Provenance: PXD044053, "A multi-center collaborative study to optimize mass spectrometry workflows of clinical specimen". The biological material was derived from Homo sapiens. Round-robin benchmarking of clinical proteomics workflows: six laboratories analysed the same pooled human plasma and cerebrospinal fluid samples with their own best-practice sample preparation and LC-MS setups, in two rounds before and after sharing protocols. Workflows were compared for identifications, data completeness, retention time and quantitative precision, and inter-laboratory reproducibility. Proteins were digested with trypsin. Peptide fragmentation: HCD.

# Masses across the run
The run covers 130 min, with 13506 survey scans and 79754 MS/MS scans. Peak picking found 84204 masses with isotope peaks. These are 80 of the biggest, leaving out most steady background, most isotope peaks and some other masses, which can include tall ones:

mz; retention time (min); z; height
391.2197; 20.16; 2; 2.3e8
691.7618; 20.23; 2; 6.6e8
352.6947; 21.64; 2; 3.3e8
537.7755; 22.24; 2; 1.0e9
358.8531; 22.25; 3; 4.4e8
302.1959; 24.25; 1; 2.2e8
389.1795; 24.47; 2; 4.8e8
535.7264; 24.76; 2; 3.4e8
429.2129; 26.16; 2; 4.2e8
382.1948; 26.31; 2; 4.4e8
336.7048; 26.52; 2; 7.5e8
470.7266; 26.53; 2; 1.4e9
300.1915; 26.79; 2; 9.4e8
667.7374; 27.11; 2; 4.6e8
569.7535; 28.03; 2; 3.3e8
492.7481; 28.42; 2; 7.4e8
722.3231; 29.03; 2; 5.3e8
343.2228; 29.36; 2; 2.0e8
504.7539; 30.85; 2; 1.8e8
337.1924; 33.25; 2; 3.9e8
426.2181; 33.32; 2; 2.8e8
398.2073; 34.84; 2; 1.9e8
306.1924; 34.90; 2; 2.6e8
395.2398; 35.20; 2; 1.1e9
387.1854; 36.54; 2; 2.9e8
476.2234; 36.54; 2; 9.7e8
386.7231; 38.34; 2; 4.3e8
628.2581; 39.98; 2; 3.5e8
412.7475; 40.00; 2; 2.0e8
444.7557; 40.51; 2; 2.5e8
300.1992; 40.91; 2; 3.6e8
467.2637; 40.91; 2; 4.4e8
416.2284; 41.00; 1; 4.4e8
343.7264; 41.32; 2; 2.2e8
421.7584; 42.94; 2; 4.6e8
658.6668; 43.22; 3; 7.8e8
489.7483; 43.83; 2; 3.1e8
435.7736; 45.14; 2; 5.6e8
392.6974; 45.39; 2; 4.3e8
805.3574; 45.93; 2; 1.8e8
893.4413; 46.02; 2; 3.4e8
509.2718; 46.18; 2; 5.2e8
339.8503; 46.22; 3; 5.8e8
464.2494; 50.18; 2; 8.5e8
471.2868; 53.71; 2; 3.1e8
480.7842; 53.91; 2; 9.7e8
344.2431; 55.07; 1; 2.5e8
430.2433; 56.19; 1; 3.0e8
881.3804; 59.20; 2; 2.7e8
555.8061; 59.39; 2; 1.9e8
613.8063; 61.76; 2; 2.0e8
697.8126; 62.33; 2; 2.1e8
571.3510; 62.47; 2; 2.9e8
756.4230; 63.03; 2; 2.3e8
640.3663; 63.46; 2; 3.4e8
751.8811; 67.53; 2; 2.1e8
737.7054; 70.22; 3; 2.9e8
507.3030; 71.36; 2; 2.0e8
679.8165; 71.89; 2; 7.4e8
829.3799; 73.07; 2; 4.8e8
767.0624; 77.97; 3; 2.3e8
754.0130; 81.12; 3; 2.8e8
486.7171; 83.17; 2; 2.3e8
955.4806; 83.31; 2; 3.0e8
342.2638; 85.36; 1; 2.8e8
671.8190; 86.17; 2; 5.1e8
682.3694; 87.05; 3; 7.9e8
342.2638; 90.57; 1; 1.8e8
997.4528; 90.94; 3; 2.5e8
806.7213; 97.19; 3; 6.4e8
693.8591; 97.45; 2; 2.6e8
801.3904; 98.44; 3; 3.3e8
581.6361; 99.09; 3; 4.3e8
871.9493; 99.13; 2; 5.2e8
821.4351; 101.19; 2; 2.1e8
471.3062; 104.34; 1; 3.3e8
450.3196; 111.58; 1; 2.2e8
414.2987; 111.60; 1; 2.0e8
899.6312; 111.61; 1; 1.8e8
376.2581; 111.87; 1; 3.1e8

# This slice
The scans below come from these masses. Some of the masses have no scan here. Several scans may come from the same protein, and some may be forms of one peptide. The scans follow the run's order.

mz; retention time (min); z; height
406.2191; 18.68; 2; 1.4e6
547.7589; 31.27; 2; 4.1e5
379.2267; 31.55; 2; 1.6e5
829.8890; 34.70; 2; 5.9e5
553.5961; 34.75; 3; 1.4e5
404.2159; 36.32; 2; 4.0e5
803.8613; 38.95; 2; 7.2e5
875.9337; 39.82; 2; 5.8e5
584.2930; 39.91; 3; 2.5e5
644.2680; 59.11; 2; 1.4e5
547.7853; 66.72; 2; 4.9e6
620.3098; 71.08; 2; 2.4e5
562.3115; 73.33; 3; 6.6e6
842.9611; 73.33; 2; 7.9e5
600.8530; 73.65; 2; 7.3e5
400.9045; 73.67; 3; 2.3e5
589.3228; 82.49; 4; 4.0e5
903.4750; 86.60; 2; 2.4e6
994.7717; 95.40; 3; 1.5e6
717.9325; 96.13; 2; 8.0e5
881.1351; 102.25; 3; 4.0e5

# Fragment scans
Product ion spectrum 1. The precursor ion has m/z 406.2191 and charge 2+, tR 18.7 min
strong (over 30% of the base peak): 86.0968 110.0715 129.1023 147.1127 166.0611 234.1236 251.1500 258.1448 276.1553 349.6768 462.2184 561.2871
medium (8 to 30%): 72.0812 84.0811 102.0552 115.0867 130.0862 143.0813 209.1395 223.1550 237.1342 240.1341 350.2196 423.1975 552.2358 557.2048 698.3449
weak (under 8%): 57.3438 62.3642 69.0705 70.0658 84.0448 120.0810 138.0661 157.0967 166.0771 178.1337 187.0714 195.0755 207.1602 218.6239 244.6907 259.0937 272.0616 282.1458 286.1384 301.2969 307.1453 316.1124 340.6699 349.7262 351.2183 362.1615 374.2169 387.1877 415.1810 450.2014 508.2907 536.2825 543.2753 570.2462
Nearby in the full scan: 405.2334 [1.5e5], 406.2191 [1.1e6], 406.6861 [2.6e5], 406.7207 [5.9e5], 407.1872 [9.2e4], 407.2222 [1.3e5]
Fragment matches: 147.1127 is y1 | 276.1553 is y2 | 462.2184 is y4 | 561.2871 is y5 | 698.3449 is y6 | 349.6768 is y6++ | 251.1500 is b2 | 350.2196 is b3 | 536.2825 is b5 | 129.1023 is y1-H2O | 130.0862 is y1-NH3 | 258.1448 is y2-H2O | 387.1877 is y3-H2O | 543.2753 is y5-H2O | 340.6699 is y6-H2O++ | 223.1550 is a2 | 508.2907 is a5 | 157.0967 is int VG | 187.0714 is int GE | 209.1395 is int HV-CO | 237.1342 is int HV | 259.0937 is int EE | 286.1384 is int VGE | 316.1124 is int GEE | 415.1810 is int VGEE | 423.1975 is int HVGE | 72.0812 is V immonium | 84.0448 is E-H2O immonium | 84.0811 is K-NH3 immonium | 86.0968 is L/I immonium | 102.0552 is E immonium | 110.0715 is H immonium
Peptide: IHVGEEK (very strong)
Source protein: Seizure 6-like protein (SEZ6L, Q9BYH1)

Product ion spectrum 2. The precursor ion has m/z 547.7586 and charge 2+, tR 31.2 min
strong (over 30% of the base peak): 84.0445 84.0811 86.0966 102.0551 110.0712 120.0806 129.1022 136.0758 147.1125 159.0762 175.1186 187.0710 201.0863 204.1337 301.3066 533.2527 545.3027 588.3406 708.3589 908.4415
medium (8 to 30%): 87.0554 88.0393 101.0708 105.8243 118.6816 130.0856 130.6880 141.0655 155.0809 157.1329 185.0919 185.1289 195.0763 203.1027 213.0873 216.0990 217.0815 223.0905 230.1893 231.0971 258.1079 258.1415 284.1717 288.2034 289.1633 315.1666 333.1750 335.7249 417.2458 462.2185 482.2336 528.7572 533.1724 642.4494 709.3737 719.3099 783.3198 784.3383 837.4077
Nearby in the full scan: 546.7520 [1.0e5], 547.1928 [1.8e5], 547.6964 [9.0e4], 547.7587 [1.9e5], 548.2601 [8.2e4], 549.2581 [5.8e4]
Fragment matches: 175.1186 is y1 | 288.2034 is y2 | 417.2458 is y3 | 545.3027 is y4 | 708.3589 is y5 | 837.4077 is y6 | 908.4415 is y7 | 187.0710 is b2 | 258.1079 is b3 | 159.0762 is a2 | 84.0445 is E-H2O immonium | 86.0966 is L/I immonium | 101.0708 is Q immonium | 102.0551 is E immonium | 136.0758 is Y immonium
Peptide: GEAEYQEIR (very strong)
Source protein: Nectin-1 (NECTIN1, Q15223)

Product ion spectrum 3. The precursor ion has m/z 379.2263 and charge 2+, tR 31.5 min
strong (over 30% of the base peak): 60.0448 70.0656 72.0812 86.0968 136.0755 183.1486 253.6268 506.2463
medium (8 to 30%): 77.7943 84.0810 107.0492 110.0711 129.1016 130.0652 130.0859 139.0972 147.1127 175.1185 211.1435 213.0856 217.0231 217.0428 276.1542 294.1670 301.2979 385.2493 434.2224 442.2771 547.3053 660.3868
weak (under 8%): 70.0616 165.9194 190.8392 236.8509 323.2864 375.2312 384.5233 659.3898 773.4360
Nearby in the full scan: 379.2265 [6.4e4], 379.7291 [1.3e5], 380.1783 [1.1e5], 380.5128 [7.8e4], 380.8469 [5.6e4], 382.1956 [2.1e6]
Fragment matches: 147.1127 is y1 | 276.1542 is y2 | 434.2224 is y4 | 547.3053 is y5 | 660.3868 is y6 | 211.1435 is b2 | 129.1016 is y1-H2O | 130.0859 is y1-NH3 | 183.1486 is a2 | 70.0656 is P immonium | 84.0810 is K-NH3 immonium | 86.0968 is L/I immonium
Peptide: PLLGTEK (strong); else PLITGEK (very weak)
Source protein: Prosaposin (PSAP, P07602)

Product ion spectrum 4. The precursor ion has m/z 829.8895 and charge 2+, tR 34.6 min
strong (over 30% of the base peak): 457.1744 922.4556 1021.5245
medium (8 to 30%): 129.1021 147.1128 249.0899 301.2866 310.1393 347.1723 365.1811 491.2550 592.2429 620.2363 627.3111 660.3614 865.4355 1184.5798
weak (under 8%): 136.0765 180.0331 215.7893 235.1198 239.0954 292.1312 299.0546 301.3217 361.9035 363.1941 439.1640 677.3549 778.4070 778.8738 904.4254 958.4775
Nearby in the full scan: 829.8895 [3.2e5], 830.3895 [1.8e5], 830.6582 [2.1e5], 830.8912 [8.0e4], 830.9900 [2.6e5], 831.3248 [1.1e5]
Fragment matches: 363.1941 is y3 | 491.2550 is y4 | 677.3549 is y6 | 778.4070 is y7 | 865.4355 is y8 | 922.4556 is y9 | 1021.5245 is y10 | 1184.5798 is y11 | 310.1393 is b3-H2O | 457.1744 is b4-H2O | 620.2363 is b5-H2O | 249.0899 is int TM[+15.9949] | 136.0765 is Y immonium
Peptide: EPTM[+15.9949]YVGSTSVQTSR (very strong)
Source protein: Complement C1s subcomponent (C1S, P09871)

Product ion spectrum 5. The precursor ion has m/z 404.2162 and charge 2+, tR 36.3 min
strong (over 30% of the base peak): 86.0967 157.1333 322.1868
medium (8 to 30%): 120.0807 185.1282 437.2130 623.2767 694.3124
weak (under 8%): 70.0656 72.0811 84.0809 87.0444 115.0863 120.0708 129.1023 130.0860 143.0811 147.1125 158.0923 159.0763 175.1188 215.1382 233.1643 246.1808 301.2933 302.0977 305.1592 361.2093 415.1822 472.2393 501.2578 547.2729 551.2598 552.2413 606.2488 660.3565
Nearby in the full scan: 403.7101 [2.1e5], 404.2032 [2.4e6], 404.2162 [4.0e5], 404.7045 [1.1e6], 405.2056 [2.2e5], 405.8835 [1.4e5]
Fragment matches: 147.1125 is y1 | 246.1808 is y2 | 361.2093 is y3 | 547.2729 is y5 | 660.3565 is y6 | 129.1023 is y1-H2O | 130.0860 is y1-NH3 | 233.1643 is a2 | 302.0977 is int EGD | 415.1822 is int LEGD | 72.0811 is V immonium | 84.0809 is K-NH3 immonium | 86.0967 is L/I immonium | 120.0807 is F immonium
Peptide: FLEGDVK (very strong)
Source protein: Partner and localizer of BRCA2 (PALB2, Q86YC2)

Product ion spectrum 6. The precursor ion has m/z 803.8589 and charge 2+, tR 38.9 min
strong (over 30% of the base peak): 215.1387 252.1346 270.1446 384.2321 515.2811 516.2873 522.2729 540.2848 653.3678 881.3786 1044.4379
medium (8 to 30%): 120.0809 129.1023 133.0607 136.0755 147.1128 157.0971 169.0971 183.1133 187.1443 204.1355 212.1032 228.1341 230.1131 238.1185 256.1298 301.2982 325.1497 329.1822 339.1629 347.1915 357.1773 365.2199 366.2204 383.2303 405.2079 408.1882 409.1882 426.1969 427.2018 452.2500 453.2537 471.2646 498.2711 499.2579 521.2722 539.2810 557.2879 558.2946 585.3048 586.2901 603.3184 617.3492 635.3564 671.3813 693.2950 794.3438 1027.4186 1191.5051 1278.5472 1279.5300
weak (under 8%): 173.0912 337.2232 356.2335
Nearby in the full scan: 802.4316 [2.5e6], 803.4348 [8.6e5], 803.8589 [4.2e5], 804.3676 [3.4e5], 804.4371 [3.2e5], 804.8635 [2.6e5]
Fragment matches: 147.1128 is y1 | 204.1355 is y2 | 405.2079 is y4 | 693.2950 is y6 | 794.3438 is y7 | 881.3786 is y8 | 1044.4379 is y9 | 1191.5051 is y10 | 1278.5472 is y11 | 157.0971 is b2 | 228.1341 is b3 | 329.1822 is b4 | 1027.4186 is y9-NH3 | 129.1023 is a2 | 212.1032 is int GAT-H2O | 230.1131 is int GAT | 120.0809 is F immonium | 136.0755 is Y immonium
Peptide: VGATSFYSTC[+57.0215]QSNGK (very strong)
Source protein: Complement C1s subcomponent (C1S, P09871)

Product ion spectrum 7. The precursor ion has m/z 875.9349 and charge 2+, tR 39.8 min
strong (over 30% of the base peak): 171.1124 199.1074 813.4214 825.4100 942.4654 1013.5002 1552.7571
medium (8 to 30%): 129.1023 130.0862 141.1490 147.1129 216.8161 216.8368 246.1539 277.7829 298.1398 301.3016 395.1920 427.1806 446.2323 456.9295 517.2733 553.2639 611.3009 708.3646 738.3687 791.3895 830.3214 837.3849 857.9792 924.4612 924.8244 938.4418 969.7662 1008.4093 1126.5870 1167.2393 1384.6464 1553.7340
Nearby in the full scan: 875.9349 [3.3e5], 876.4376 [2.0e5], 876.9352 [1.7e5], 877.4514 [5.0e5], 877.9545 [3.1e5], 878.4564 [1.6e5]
Fragment matches: 147.1129 is y1 | 446.2323 is y5 | 517.2733 is y6 | 813.4214 is y9 | 942.4654 is y10 | 1013.5002 is y11 | 1126.5870 is y12 | 1552.7571 is y16 | 825.4100 is y17++ | 199.1074 is b2 | 738.3687 is b7 | 938.4418 is b9 | 129.1023 is y1-H2O | 130.0862 is y1-NH3 | 924.4612 is y10-H2O | 791.3895 is b8-H2O | 171.1124 is a2 | 298.1398 is int PAE | 395.1920 is int PPAE | 427.1806 is int PAEE | 611.3009 is int PAEELA
Peptide: TPPAEELAEPQAAGGGQK (very strong)
Source protein: C-type natriuretic peptide (NPPC, P23582)

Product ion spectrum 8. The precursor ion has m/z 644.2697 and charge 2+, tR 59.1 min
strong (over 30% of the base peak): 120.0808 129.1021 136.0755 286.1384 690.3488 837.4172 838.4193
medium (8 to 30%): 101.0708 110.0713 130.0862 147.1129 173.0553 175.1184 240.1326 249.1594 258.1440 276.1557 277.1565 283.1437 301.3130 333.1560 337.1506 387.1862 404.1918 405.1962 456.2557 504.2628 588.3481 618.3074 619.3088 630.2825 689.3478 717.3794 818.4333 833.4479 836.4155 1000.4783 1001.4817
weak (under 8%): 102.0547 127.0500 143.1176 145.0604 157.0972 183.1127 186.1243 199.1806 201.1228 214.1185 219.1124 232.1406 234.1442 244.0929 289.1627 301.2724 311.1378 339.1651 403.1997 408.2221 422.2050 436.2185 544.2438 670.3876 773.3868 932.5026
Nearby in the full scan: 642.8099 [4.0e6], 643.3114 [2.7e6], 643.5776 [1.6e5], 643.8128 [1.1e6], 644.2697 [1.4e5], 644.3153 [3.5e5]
Fragment matches: 175.1184 is y1 | 232.1406 is y2 | 289.1627 is y3 | 157.0972 is b2 | 286.1384 is b3 | 129.1021 is a2 | 258.1440 is a3 | 101.0708 is Q immonium | 102.0547 is E immonium | 110.0713 is H immonium
Peptide: VGEQC[+57.0215]QHC[+57.0215]GGR (very weak); else TVPC[+57.0215]SYSGC[+57.0215]EK (very weak)
Source protein: Attractin (ATRN, O75882), if the peptide is right

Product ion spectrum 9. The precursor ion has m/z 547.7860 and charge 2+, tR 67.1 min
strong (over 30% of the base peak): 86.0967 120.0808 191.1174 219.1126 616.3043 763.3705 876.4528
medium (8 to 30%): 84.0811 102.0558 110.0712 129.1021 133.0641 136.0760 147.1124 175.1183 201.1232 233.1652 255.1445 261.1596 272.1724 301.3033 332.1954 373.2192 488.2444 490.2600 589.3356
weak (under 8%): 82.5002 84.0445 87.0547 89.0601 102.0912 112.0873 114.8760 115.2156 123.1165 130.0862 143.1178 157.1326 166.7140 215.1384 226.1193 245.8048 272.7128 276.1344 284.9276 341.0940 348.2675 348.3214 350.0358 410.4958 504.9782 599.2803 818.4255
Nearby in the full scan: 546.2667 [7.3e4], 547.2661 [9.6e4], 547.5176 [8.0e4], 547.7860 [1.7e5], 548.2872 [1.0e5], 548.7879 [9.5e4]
Fragment matches: 175.1183 is y1 | 272.1724 is y2 | 373.2192 is y3 | 488.2444 is y4 | 616.3043 is y5 | 763.3705 is y6 | 876.4528 is y7 | 219.1126 is b2 | 332.1954 is b3 | 255.1445 is y2-NH3 | 599.2803 is y5-NH3 | 191.1174 is a2 | 233.1652 is int FL-CO | 261.1596 is int FL | 276.1344 is int FQ | 84.0445 is Q-NH3 immonium | 86.0967 is L/I immonium | 112.0873 is R-NH3 immonium | 120.0808 is F immonium
Peptide: AFLFQDTPR (very strong)
Source protein: Protein kinase C-binding protein NELL2 (NELL2, Q99435)

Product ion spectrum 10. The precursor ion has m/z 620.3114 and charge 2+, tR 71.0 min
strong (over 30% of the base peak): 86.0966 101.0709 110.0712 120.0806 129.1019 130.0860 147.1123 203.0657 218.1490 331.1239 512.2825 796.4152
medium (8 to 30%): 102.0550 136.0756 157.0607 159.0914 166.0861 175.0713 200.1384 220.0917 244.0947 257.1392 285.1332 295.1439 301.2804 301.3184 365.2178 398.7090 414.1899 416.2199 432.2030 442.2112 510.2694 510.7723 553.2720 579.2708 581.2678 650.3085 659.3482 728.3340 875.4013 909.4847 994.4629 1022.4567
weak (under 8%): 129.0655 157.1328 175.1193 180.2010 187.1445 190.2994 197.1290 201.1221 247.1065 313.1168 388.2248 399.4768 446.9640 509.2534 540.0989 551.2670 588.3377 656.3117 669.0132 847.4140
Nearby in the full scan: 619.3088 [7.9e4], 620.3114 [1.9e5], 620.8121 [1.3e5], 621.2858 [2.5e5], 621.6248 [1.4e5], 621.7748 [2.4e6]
Fragment matches: 147.1123 is y1 | 218.1490 is y2 | 365.2178 is y3 | 512.2825 is y4 | 659.3482 is y5 | 796.4152 is y6 | 398.7090 is y6++ | 203.0657 is b2 | 331.1239 is b3 | 581.2678 is b5 | 728.3340 is b6 | 875.4013 is b7 | 129.1019 is y1-H2O | 130.0860 is y1-NH3 | 200.1384 is y2-H2O | 201.1221 is y2-NH3 | 510.7723 is y8-NH3++ | 313.1168 is b3-H2O | 175.0713 is a2 | 553.2720 is a5 | 257.1392 is int HF-CO | 285.1332 is int HF | 295.1439 is int FF | 432.2030 is int HFF | 442.2112 is int FFF | 579.2708 is int HFFF | 86.0966 is L/I immonium | 101.0709 is Q immonium | 110.0712 is H immonium | 120.0806 is F immonium
Peptide: SDQIHFFFAK (very strong)
Source protein: Antithrombin-III (SERPINC1, P01008)

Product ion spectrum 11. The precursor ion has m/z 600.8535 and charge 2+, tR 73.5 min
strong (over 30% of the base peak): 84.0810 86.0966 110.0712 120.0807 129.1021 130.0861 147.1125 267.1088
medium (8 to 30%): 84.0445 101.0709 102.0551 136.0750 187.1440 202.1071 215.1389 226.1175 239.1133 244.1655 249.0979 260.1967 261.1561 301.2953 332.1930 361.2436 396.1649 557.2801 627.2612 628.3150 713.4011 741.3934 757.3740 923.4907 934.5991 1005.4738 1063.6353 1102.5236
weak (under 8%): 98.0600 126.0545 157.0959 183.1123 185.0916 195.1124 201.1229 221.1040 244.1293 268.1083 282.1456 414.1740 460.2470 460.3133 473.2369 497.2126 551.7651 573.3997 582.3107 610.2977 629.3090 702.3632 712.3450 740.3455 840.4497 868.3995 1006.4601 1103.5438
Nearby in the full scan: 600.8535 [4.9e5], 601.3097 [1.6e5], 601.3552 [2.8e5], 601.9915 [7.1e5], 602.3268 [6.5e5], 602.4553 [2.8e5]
Fragment matches: 147.1125 is y1 | 260.1967 is y2 | 361.2436 is y3 | 460.3133 is y4 | 573.3997 is y5 | 934.5991 is y8 | 1063.6353 is y9 | 267.1088 is b2 | 414.1740 is b3 | 628.3150 is b5 | 741.3934 is b6 | 840.4497 is b7 | 129.1021 is y1-H2O | 130.0861 is y1-NH3 | 249.0979 is b2-H2O | 396.1649 is b3-H2O | 497.2126 is b4-H2O | 610.2977 is b5-H2O | 923.4907 is b8-H2O | 239.1133 is a2 | 713.4011 is a6 | 183.1123 is int VT-H2O | 187.1440 is int TI-CO | 201.1229 is int VT | 215.1389 is int TI | 84.0445 is E-H2O immonium | 84.0810 is K-NH3 immonium | 86.0966 is L/I immonium | 102.0551 is E immonium | 110.0712 is H immonium | 120.0807 is F immonium
Peptide: HEFTILVTLK (very strong)
Source protein: Protein kinase C-binding protein NELL2 (NELL2, Q99435)

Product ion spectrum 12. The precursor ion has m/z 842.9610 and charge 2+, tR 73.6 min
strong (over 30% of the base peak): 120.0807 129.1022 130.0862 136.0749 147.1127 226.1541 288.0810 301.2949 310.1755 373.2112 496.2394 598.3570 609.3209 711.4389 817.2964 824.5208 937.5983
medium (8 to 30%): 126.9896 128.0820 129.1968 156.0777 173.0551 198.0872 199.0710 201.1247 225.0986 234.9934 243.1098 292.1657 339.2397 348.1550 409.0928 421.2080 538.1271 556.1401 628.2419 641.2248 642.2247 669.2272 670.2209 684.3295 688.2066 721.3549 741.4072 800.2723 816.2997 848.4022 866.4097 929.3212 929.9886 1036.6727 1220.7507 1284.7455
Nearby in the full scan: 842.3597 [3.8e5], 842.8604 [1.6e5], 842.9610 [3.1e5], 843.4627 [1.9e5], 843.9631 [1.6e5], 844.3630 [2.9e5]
Fragment matches: 147.1127 is y1 | 373.2112 is y3 | 598.3570 is y5 | 711.4389 is y6 | 824.5208 is y7 | 937.5983 is y8 | 1036.6727 is y9 | 1284.7455 is y11 | 173.0551 is b2 | 288.0810 is b3 | 129.1022 is y1-H2O | 130.0862 is y1-NH3 | 1220.7507 is y11-CH4SO | 339.2397 is int LPK | 348.1550 is int TM[+15.9949]V
Peptide: GDDITM[+15.9949]VLILPKPEK (very strong)
Source protein: Antithrombin-III (SERPINC1, P01008)

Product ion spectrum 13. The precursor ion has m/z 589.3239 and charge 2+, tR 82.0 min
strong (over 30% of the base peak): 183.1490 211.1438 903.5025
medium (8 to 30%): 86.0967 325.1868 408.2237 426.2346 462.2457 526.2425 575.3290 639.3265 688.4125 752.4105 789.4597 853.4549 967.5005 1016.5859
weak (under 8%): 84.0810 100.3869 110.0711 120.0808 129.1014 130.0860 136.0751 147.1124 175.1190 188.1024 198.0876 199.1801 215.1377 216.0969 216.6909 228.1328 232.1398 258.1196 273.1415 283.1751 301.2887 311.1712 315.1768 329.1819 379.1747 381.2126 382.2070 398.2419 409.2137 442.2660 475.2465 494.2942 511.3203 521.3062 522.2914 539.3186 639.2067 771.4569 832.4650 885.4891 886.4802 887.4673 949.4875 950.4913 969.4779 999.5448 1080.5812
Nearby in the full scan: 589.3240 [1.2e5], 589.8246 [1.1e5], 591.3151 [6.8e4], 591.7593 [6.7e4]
Fragment matches: 175.1190 is y1 | 232.1398 is y2 | 379.1747 is y3 | 526.2425 is y4 | 639.3265 is y5 | 752.4105 is y6 | 853.4549 is y7 | 967.5005 is y8 | 1080.5812 is y9 | 211.1438 is b2 | 325.1868 is b3 | 426.2346 is b4 | 539.3186 is b5 | 315.1768 is y3-CH4SO | 462.2457 is y4-CH4SO | 575.3290 is y5-CH4SO | 688.4125 is y6-CH4SO | 789.4597 is y7-CH4SO | 903.5025 is y8-CH4SO | 949.4875 is y8-H2O | 475.2465 is y8-H2O++ | 1016.5859 is y9-CH4SO | 408.2237 is b4-H2O | 521.3062 is b5-H2O | 522.2914 is b5-NH3 | 183.1490 is a2 | 398.2419 is a4 | 511.3203 is a5 | 188.1024 is int NT-CO | 198.0876 is int NT-H2O | 215.1377 is int TI | 216.0969 is int NT | 228.1328 is int LN | 311.1712 is int LNT-H2O | 329.1819 is int LNT | 442.2660 is int LNTI | 86.0967 is L/I immonium | 120.0808 is F immonium
Peptide: PLNTIIFM[+15.9949]GR (very strong)
Source protein: Antithrombin-III (SERPINC1, P01008)

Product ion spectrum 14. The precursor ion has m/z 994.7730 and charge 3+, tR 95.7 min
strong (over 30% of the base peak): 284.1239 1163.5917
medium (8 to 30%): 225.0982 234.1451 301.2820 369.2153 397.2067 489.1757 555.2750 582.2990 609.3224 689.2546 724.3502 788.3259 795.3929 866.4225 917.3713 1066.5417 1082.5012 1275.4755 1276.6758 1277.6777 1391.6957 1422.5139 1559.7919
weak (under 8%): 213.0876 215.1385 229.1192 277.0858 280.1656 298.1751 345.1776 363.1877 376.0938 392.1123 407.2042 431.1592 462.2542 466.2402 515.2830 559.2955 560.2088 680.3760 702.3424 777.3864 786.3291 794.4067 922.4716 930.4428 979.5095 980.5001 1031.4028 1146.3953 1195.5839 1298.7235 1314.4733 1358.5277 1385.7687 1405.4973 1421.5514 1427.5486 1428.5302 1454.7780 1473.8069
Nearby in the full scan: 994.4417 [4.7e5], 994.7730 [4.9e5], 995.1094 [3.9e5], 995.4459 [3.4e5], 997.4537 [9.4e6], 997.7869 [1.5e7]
Fragment matches: 466.2402 is y4 | 680.3760 is y6 | 794.4067 is y7 | 922.4716 is y8 | 1082.5012 is y9 | 1195.5839 is y10 | 229.1192 is b2 | 777.3864 is y7-NH3
Peptide: IDEC[+57.0215]ESGIHNC[+57.0215]LPDFIC[+57.0215]QNTLGSFR (strong)
Source protein: Fibulin-1 (FBLN1, P23142)

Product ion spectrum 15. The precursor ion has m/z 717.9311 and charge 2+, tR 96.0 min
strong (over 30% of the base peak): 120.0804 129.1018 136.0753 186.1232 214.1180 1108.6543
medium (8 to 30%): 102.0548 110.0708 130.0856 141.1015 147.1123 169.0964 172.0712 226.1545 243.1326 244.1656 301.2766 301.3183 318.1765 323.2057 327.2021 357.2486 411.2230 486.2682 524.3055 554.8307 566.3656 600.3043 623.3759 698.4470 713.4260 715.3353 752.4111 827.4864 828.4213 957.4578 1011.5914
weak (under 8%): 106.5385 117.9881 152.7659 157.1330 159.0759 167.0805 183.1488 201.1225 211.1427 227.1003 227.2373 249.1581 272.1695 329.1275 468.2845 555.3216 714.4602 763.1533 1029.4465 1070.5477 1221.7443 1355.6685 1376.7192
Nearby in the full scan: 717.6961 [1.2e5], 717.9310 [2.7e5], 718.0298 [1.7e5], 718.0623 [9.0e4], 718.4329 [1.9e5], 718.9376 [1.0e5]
Fragment matches: 147.1123 is y1 | 357.2486 is y3 | 698.4470 is y6 | 827.4864 is y7 | 1108.6543 is y10 | 554.8307 is y10++ | 1221.7443 is y11 | 214.1180 is b2 | 327.2021 is b3 | 129.1018 is y1-H2O | 130.0856 is y1-NH3 | 468.2845 is y4-H2O | 186.1232 is a2 | 141.1015 is int PA-CO | 169.0964 is int PA | 183.1488 is int IP-CO | 211.1427 is int IP | 227.1003 is int EP | 243.1326 is int LE | 411.2230 is int PALE | 524.3055 is int PALEL | 623.3759 is int PALELV | 102.0548 is E immonium
Peptide: NVIPALELVEPIK (strong)
Source protein: Prosaposin (PSAP, P07602)

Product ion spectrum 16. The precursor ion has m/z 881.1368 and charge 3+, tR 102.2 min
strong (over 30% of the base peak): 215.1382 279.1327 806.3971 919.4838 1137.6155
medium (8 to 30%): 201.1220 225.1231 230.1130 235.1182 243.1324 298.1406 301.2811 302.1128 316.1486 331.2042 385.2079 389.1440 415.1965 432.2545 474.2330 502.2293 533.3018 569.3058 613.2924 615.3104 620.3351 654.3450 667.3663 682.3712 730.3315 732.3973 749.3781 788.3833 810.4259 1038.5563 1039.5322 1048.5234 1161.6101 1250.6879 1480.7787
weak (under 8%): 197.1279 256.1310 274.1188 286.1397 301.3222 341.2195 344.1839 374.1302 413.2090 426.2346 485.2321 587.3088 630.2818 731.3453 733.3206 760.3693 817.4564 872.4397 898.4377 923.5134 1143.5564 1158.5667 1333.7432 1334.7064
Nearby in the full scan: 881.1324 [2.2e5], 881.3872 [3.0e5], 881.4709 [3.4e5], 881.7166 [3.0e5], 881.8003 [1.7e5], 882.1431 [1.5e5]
Fragment matches: 331.2042 is y3 | 432.2545 is y4 | 533.3018 is y5 | 620.3351 is y6 | 749.3781 is y7 | 806.3971 is y8 | 919.4838 is y9 | 1048.5234 is y10 | 1161.6101 is y11 | 385.2079 is b4 | 682.3712 is b7 | 810.4259 is b8 | 923.5134 is b9 | 1038.5563 is b10 | 1137.6155 is b11 | 1250.6879 is b12 | 1480.7787 is b14 | 788.3833 is y8-H2O | 1333.7432 is b13-H2O | 1334.7064 is b13-NH3 | 197.1279 is int LT-H2O | 201.1220 is int SL | 215.1382 is int LT | 225.1231 is int EL-H2O | 243.1324 is int EL | 426.2346 is int PSLQ | 654.3450 is int PSLQID
Peptide: LGVDPSLQIDVLTELELGESTTGVR (very strong)
Source protein: Protein kinase C-binding protein NELL2 (NELL2, Q99435)

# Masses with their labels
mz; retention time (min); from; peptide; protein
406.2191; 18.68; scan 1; IHVGEEK; SEZ6L
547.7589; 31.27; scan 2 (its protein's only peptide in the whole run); GEAEYQEIR; NECTIN1 (rests on one peptide)
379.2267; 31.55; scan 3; PLLGTEK; PSAP
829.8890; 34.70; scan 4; EPTM[+15.9949]YVGSTSVQTSR; C1S
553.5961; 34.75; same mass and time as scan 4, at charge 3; EPTM[+15.9949]YVGSTSVQTSR; C1S
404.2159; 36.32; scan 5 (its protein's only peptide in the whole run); FLEGDVK; PALB2 (rests on one peptide)
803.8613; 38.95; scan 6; VGATSFYSTC[+57.0215]QSNGK; C1S
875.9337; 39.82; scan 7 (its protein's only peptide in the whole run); TPPAEELAEPQAAGGGQK; NPPC (rests on one peptide)
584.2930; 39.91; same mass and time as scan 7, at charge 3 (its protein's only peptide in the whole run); TPPAEELAEPQAAGGGQK; NPPC (rests on one peptide)
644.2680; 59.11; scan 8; VGEQC[+57.0215]QHC[+57.0215]GGR (only a guess); ATRN, if the peptide is right
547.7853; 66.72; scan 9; AFLFQDTPR; NELL2
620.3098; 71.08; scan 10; SDQIHFFFAK; SERPINC1
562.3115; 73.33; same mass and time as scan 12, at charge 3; GDDITM[+15.9949]VLILPKPEK; SERPINC1
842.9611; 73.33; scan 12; GDDITM[+15.9949]VLILPKPEK; SERPINC1
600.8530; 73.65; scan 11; HEFTILVTLK; NELL2
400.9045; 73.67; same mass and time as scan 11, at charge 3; HEFTILVTLK; NELL2
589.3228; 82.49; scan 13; PLNTIIFM[+15.9949]GR; SERPINC1
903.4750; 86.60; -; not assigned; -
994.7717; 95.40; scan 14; IDEC[+57.0215]ESGIHNC[+57.0215]LPDFIC[+57.0215]QNTLGSFR; FBLN1
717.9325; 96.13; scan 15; NVIPALELVEPIK; PSAP
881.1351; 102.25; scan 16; LGVDPSLQIDVLTELELGESTTGVR; NELL2

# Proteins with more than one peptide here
- Scans 3 and 15: 2 peptides of Prosaposin (PSAP, P07602). These scans cover residues 291-303 and 488-494 of its 524 residues.
- Scans 4 and 6: 2 peptides of Complement C1s subcomponent (C1S, P09871). These scans cover residues 332-346 and 482-496 of its 688 residues.
- Scans 9, 11 and 16: 3 peptides of Protein kinase C-binding protein NELL2 (NELL2, Q99435). These scans cover residues 22-46, 57-65 and 85-94 of its 816 residues.
- Scans 10, 12 and 13: 3 peptides of Antithrombin-III (SERPINC1, P01008). These scans cover residues 148-157, 308-322 and 448-457 of its 464 residues.